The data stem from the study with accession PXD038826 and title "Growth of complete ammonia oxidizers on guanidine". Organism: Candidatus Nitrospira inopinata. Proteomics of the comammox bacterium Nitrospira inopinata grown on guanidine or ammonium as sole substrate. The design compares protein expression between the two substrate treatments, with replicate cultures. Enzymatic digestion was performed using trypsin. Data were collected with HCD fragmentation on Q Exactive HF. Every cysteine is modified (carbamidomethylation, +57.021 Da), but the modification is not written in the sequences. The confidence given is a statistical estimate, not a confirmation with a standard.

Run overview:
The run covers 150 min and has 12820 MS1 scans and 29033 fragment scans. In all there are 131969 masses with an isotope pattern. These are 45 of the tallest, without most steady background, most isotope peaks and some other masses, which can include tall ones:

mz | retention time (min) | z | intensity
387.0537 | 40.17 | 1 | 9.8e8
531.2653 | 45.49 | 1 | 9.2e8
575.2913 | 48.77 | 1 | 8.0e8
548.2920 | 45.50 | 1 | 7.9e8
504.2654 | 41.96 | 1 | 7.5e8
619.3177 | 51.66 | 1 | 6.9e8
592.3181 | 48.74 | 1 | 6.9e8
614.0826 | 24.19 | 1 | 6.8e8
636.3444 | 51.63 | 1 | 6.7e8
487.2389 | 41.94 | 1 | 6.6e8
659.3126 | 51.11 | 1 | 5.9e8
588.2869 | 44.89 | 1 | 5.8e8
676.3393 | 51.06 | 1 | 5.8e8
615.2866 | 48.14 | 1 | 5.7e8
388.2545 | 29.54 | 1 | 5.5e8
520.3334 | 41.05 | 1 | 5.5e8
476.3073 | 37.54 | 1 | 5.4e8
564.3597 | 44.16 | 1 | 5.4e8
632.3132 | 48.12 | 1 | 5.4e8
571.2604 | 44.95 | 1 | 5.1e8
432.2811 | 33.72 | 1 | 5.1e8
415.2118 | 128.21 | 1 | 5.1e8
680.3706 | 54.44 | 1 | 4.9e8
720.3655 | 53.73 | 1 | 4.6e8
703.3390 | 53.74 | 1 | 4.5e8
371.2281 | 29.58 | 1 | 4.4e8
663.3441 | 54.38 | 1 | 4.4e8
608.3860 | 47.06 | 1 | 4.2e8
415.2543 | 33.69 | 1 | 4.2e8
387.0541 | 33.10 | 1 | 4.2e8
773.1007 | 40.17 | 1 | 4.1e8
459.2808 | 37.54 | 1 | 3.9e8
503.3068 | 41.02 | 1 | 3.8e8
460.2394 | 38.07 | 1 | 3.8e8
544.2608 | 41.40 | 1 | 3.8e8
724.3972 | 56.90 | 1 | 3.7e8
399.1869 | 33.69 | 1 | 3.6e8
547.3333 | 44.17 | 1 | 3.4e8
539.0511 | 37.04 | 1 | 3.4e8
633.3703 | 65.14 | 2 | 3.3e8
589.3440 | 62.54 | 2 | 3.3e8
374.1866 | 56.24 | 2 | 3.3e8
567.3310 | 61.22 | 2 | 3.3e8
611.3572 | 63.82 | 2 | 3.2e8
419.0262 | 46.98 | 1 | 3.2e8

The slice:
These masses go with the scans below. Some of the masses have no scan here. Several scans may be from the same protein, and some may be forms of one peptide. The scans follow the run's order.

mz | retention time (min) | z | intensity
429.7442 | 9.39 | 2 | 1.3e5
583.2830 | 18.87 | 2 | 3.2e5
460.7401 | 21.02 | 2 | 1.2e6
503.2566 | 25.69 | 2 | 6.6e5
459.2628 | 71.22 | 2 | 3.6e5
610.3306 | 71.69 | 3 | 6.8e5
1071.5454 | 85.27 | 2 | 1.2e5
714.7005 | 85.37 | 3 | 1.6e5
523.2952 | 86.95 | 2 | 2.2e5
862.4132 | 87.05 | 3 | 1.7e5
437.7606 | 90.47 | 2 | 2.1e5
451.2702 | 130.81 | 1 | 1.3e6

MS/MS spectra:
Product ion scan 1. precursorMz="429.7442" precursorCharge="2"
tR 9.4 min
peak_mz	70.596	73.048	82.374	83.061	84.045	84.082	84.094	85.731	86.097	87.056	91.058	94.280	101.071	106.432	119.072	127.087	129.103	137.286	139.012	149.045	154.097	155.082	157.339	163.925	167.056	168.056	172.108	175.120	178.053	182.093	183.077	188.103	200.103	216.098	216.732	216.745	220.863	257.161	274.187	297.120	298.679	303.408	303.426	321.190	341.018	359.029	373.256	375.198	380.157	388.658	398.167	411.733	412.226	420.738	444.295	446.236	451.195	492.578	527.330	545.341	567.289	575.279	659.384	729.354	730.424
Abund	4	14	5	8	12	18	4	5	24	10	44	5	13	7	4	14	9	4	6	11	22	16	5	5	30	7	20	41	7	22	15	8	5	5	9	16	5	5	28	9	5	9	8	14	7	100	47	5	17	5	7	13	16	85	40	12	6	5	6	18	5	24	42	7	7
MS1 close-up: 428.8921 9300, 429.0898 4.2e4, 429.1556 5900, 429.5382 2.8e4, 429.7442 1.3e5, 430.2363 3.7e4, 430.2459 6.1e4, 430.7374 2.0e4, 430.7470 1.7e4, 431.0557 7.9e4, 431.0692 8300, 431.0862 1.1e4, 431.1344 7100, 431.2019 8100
Top candidate: QANTAVVR, probability 99%
Ion assignments: {"84.045": "Q-NH3 immonium", "87.056": "N immonium", "101.071": "a1", "172.108": "a2", "175.120": "y1", "182.093": "b2-H2O", "183.077": "b2-NH3", "188.103": "int(NT-CO)", "200.103": "b2", "216.098": "int(NT)", "257.161": "y2-NH3", "274.187": "y2", "297.120": "b3-NH3", "321.190": "y6-H2O++", "373.256": "y3", "398.167": "b4-NH3", "420.738": "p-H2O++", "444.295": "y4", "527.330": "y5-H2O", "545.341": "y5", "567.289": "b6-H2O", "659.384": "y6", "730.424": "y7"}

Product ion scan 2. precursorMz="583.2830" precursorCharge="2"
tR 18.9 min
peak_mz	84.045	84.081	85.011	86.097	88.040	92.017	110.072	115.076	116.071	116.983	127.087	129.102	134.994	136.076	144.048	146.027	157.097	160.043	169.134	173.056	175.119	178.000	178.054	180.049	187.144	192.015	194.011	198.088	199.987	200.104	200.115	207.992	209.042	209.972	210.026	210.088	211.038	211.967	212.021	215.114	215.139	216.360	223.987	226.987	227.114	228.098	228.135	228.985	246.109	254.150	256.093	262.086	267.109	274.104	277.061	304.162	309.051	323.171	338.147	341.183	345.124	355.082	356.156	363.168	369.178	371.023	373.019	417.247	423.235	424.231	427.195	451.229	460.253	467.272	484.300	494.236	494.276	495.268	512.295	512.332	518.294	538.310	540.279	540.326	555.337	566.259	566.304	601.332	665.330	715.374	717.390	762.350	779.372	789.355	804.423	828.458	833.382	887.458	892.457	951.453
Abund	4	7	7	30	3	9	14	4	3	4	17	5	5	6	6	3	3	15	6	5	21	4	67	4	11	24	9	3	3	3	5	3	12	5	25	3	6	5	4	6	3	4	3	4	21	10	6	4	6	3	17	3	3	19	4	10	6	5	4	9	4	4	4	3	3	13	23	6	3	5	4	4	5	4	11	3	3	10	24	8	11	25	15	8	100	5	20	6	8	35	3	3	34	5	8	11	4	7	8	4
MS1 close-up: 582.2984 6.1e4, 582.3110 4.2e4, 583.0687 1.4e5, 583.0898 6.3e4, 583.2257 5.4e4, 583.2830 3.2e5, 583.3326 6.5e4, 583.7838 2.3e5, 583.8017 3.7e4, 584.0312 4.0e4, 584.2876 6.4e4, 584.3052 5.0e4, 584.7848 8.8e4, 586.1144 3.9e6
Top candidate: DGTINM(ox)TIER, probability 99%
Ion assignments: {"84.045": "E-H2O immonium", "86.097": "L/I immonium", "88.040": "a1", "173.056": "b2", "175.119": "y1", "246.109": "a3", "256.093": "b3-H2O", "274.104": "b3", "304.162": "y2", "369.178": "b4-H2O", "417.247": "y3", "518.294": "y4", "601.332": "y5-CH4SO", "665.330": "y5", "715.374": "y6-CH4SO", "762.350": "y6-NH3", "779.372": "y6", "828.458": "y7-CH4SO", "892.457": "y7"}

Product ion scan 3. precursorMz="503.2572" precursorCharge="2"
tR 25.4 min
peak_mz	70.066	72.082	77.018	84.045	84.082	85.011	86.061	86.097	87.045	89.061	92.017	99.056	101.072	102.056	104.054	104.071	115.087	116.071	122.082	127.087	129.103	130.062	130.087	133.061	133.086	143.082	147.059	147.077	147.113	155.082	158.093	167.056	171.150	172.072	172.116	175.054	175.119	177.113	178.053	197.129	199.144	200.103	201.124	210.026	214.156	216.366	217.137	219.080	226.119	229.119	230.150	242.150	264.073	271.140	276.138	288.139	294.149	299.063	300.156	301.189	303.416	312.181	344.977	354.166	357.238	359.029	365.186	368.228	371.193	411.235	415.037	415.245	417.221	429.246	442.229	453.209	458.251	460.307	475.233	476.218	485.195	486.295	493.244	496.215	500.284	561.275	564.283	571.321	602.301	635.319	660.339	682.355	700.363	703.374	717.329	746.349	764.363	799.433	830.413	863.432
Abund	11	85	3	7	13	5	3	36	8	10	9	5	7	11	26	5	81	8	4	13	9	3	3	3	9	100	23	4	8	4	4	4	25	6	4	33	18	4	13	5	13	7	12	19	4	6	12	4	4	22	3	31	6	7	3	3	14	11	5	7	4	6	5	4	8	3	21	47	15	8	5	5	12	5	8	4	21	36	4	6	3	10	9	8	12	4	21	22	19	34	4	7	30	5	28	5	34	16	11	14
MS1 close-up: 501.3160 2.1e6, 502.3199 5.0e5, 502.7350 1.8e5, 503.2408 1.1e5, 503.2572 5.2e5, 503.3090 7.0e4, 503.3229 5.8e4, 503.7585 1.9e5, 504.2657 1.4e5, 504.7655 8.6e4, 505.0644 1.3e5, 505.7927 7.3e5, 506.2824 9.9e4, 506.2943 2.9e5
Top candidate: (carb)-VVEAAQAM(ox)K, probability 90%
Ion assignments: {"72.082": "V immonium", "84.045": "E-H2O immonium", "84.082": "K-NH3 immonium", "101.072": "Q immonium", "102.056": "E immonium", "104.054": "M immonium", "115.087": "a1", "129.103": "y1-H2O", "130.087": "y1-NH3", "143.082": "b1", "147.113": "y1", "214.156": "a2", "230.150": "y2-CH4SO", "242.150": "b2", "271.140": "int(AAQ)", "276.138": "y2-H2O", "294.149": "y2", "300.156": "int(VEA)", "301.189": "y3-CH4SO", "365.186": "y3", "371.193": "b3", "429.246": "y4-CH4SO", "442.229": "b4", "475.233": "y4-H2O", "476.218": "y4-NH3", "493.244": "y4", "500.284": "y5-CH4SO", "564.283": "y5", "571.321": "y6-CH4SO", "635.319": "y6", "700.363": "y7-CH4SO", "746.349": "y7-H2O", "764.363": "y7", "799.433": "y8-CH4SO", "863.432": "y8"}

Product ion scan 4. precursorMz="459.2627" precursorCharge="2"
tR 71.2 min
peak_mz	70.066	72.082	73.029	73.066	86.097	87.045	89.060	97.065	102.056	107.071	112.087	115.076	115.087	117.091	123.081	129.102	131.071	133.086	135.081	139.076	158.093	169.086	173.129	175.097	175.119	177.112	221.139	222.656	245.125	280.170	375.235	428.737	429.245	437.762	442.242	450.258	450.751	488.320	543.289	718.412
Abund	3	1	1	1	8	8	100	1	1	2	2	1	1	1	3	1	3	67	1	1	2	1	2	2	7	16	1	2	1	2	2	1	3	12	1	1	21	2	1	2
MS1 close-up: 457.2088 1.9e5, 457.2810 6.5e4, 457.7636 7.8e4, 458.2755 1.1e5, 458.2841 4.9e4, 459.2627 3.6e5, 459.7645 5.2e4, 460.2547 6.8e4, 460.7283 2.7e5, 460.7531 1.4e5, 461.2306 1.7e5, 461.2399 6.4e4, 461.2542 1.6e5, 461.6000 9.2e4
Top candidate: (carb)-RTEILSR, probability 70%
Ion assignments: {"86.097": "L/I immonium", "102.056": "E immonium", "112.087": "R-NH3 immonium", "158.093": "y1-NH3", "175.119": "y1", "245.125": "y2-NH3", "375.235": "y3", "450.258": "p-H2O++", "450.751": "p-NH3++", "488.320": "y4", "543.289": "b4", "718.412": "y6"}

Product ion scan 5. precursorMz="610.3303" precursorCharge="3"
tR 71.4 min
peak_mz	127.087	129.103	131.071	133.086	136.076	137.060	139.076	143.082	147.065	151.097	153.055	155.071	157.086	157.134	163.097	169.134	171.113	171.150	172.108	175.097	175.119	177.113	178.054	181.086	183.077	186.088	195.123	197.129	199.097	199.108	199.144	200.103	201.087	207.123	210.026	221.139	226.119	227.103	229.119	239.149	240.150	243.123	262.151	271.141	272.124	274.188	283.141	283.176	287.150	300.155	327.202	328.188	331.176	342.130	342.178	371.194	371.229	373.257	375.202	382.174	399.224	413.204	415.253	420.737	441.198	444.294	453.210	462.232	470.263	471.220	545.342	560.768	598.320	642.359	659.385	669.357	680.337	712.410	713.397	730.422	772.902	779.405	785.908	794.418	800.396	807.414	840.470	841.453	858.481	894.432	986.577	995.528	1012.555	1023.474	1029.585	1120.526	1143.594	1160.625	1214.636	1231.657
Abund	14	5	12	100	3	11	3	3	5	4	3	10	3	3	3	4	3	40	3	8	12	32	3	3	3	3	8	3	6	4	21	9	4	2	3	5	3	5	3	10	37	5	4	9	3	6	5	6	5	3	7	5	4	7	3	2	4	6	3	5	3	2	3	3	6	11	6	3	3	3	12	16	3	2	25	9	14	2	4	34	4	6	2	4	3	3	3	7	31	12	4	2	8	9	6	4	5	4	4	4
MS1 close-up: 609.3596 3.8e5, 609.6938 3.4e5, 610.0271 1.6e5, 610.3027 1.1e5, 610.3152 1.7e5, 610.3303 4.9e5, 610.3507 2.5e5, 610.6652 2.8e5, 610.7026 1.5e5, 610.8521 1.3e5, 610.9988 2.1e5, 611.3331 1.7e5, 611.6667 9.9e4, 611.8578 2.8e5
Relative to scan 1, this peptide measures about 970.50 Da heavier. Shared peaks include scan 1's y1, y2, y3, y4, y5, y6 and y7.
Top candidate: VVEAAQAMK(carb)QANTAVVR, probability 90%
Ion assignments: {"171.150": "a2", "175.119": "y1", "199.144": "b2", "271.141": "int(AAQ)", "272.124": "int(EAA)", "274.188": "y2", "300.155": "int(VEA)", "328.188": "b3", "342.178": "int(AAQA)", "371.194": "int(VEAA)", "371.229": "a4", "373.257": "y3", "399.224": "b4", "420.737": "y8-H2O++", "444.294": "y4", "470.263": "b5", "545.342": "y5", "598.320": "b6", "642.359": "y6-NH3", "659.385": "y6", "669.357": "b7", "712.410": "y7-H2O", "713.397": "y7-NH3", "730.422": "y7", "800.396": "b8", "807.414": "y15-NH3++", "840.470": "y8-H2O", "841.453": "y8-NH3", "858.481": "y8", "1012.555": "y9-NH3", "1029.585": "y9", "1143.594": "y10-NH3", "1160.625": "y10", "1214.636": "y11-NH3", "1231.657": "y11"}

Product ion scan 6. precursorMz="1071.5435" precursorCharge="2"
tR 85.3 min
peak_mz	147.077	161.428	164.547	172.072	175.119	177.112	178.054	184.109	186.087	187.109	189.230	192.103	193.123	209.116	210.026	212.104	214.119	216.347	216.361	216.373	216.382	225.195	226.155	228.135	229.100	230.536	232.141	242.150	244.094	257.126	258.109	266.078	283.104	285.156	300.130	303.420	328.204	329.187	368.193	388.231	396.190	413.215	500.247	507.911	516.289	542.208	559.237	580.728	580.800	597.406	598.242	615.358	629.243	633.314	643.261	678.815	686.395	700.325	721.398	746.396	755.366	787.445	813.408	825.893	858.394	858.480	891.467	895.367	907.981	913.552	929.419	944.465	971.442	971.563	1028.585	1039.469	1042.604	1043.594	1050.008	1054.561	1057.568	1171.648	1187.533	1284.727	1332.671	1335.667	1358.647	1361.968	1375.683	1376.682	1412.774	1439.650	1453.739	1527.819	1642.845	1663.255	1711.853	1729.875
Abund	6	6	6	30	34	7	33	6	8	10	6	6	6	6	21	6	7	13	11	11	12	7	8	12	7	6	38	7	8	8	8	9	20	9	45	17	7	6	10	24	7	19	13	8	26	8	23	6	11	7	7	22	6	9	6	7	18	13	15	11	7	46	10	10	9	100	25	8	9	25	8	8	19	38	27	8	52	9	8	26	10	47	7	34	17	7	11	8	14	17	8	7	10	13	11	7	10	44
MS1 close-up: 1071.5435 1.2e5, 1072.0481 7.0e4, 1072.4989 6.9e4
Top candidate: (carb)-QQLSDDQLEAIATAVQGVGR, probability 90%
Ion assignments: {"172.072": "b1", "175.119": "y1", "186.087": "int(QG)", "214.119": "int(GVG)", "228.135": "int(VQ)", "232.141": "y2", "242.150": "int(QL)", "244.094": "int(DQ)", "283.104": "b2-NH3", "285.156": "int(VQG)", "300.130": "b2", "388.231": "y4", "396.190": "b3-NH3", "413.215": "b3", "500.247": "b4", "516.289": "y5", "598.242": "b5-NH3", "615.358": "y6", "686.395": "y7", "787.445": "y8", "813.408": "y16-NH3++", "858.480": "y9", "971.442": "b8", "971.563": "y10", "1042.604": "y11", "1171.648": "y12", "1284.727": "y13", "1527.819": "y15", "1642.845": "y16", "1711.853": "y17-H2O", "1729.875": "y17"}

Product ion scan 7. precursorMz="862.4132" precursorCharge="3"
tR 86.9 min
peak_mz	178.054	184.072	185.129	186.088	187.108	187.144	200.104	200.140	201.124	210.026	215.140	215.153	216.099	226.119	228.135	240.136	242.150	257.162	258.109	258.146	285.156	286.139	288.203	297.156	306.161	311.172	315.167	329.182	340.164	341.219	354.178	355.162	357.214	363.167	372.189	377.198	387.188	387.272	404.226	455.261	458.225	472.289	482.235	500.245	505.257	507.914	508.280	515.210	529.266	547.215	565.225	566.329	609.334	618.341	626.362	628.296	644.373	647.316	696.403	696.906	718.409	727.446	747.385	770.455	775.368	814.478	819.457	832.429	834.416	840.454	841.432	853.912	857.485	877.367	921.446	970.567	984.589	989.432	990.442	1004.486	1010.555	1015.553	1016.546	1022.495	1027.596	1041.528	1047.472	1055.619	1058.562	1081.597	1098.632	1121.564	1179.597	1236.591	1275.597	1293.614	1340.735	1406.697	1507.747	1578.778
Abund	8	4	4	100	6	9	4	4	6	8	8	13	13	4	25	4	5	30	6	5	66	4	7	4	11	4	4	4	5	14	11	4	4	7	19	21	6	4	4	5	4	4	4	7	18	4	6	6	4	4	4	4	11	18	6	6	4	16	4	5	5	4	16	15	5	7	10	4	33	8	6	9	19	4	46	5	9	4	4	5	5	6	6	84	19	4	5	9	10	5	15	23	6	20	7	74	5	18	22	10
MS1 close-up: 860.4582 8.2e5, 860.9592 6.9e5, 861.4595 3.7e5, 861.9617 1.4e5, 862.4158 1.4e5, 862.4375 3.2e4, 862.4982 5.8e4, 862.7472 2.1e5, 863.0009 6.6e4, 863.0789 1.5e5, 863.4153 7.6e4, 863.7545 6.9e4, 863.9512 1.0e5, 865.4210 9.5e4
Top candidate: (carb)-AAVSQFSDSAATLGDVTSSELQAMR, probability 90%
Ion assignments: {"186.088": "b2", "187.108": "int(VS)", "187.144": "int(TL-CO)", "200.104": "int(QA)", "201.124": "int(VT)", "215.140": "int(TL)", "216.099": "int(SQ)", "240.136": "int(AVS-H2O)", "242.150": "int(LQ)", "257.162": "a3", "258.146": "int(AVS)", "285.156": "b3", "286.139": "int(LGD)", "297.156": "int(VSQ-H2O)", "306.161": "y2", "315.167": "int(VSQ)", "354.178": "b4-H2O", "357.214": "int(AATL)", "363.167": "int(SQF)", "372.189": "b4", "377.198": "y3", "387.188": "int(TLGD)", "458.225": "int(SELQ)", "482.235": "b5-H2O", "500.245": "b5", "505.257": "y4", "618.341": "y5", "647.316": "b6", "747.385": "y6", "834.416": "y7", "921.446": "y8", "989.432": "b10-H2O", "990.442": "b10-H2O M+1", "1004.486": "y9-H2O", "1022.495": "y9", "1121.564": "y10", "1236.591": "y11", "1275.597": "b13-NH3", "1293.614": "y12", "1406.697": "y13", "1507.747": "y14", "1578.778": "y15"}

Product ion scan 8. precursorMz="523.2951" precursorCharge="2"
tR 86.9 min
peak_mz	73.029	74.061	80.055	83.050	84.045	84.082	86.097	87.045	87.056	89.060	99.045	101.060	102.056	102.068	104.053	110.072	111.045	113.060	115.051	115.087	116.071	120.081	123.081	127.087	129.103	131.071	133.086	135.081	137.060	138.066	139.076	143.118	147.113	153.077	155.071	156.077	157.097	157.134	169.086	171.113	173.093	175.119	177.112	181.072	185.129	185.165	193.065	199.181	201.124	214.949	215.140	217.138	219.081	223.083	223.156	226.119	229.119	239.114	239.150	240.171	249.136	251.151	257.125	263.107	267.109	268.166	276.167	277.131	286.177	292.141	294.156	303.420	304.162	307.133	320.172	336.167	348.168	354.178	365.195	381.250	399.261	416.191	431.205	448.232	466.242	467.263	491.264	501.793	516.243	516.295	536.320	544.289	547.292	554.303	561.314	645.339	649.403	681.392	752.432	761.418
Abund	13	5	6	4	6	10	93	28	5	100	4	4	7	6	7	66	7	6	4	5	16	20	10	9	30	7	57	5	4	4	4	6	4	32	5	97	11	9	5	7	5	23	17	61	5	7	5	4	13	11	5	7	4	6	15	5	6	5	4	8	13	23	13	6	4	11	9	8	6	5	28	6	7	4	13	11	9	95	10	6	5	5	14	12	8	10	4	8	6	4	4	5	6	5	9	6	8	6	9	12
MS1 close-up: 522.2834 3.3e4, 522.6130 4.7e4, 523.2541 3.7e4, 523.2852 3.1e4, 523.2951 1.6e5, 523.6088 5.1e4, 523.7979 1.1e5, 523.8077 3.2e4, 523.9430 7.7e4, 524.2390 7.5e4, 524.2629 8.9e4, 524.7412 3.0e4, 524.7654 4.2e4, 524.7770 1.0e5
Top candidate: (carb)-HLATIIPTH, probability 90%
Ion assignments: {"74.061": "T immonium", "86.097": "L/I immonium", "110.072": "H immonium", "138.066": "y1-H2O", "153.077": "a1", "156.077": "y1", "157.134": "int(LA-CO)", "173.093": "int(AT)", "181.072": "b1", "185.129": "int(LA)", "215.140": "int(TI)", "239.114": "y2-H2O", "257.125": "y2", "268.166": "int(LAT-H2O)", "286.177": "int(LAT)", "294.156": "b2", "336.167": "y3-H2O", "354.178": "y3", "365.195": "b3", "399.261": "int(LATI)", "448.232": "b4-H2O", "466.242": "b4", "467.263": "y4", "561.314": "b5-H2O", "681.392": "y6", "752.432": "y7"}

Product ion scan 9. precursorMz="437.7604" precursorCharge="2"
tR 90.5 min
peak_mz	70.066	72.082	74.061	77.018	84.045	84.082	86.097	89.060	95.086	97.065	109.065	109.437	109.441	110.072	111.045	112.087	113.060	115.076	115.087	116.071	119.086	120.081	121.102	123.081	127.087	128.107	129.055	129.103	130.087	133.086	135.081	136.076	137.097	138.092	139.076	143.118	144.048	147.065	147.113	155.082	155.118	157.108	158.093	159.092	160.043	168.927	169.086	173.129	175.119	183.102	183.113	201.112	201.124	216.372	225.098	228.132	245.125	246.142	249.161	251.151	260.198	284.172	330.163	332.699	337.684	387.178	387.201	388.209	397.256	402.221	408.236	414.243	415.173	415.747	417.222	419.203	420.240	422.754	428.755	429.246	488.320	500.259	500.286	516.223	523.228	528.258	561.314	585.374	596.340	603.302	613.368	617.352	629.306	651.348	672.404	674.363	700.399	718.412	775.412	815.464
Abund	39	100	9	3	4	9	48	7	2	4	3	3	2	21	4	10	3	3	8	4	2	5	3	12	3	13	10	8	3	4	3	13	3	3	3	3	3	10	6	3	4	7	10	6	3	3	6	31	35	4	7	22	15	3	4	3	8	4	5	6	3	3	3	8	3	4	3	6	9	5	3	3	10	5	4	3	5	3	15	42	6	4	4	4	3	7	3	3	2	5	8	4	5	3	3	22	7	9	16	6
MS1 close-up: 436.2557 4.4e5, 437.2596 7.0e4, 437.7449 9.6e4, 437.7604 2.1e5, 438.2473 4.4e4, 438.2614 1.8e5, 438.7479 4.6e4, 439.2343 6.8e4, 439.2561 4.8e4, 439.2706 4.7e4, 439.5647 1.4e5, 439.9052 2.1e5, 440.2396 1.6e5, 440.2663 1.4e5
Top candidate: RTEILSR, probability 95%
Ion assignments: {"74.061": "T immonium", "84.045": "E-H2O immonium", "86.097": "L/I immonium", "112.087": "R-NH3 immonium", "157.108": "y1-H2O", "158.093": "y1-NH3", "175.119": "y1", "245.125": "y2-NH3", "387.201": "b3", "428.755": "p-H2O++", "429.246": "p-NH3++", "488.320": "y4", "500.286": "b4", "585.374": "a5", "596.340": "b5-NH3", "613.368": "b5", "672.404": "a6", "700.399": "b6", "718.412": "y6"}

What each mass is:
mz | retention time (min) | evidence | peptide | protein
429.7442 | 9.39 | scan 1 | QANTAVVR | Uncharacterized protein (A0A0S4KVQ9)
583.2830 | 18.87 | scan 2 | DGTINM(ox)TIER | Uncharacterized protein (A0A0S4KVQ9)
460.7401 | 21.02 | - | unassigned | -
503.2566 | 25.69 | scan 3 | (carb)-VVEAAQAM(ox)K | Uncharacterized protein (A0A0S4KVQ9)
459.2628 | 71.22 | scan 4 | (carb)-RTEILSR (uncertain) | Uncharacterized protein (A0A0S4KVQ9), if the peptide is right
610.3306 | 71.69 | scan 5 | VVEAAQAMK(carb)QANTAVVR | Uncharacterized protein (A0A0S4KVQ9)
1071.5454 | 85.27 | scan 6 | (carb)-QQLSDDQLEAIATAVQGVGR | Uncharacterized protein (A0A0S4KVQ9)
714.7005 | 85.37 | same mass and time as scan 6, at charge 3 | (carb)-QQLSDDQLEAIATAVQGVGR | Uncharacterized protein (A0A0S4KVQ9)
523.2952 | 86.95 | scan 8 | (carb)-HLATIIPTH | Uncharacterized protein (A0A0S4KVQ9)
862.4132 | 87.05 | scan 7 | (carb)-AAVSQFSDSAATLGDVTSSELQAMR | Uncharacterized protein (A0A0S4KVQ9)
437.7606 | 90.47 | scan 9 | RTEILSR | Uncharacterized protein (A0A0S4KVQ9)
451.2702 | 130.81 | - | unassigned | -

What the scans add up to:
- Scans 1, 2, 3, 5, 6, 7, 8 and 9: 8 peptides of Uncharacterized protein (NITINOP_1484, A0A0S4KVQ9, Candidatus Nitrospira). These scans cover residues 66-100, 175-194, 279-302 and 326-334 of its 334 residues. Scan 4 may belong here too.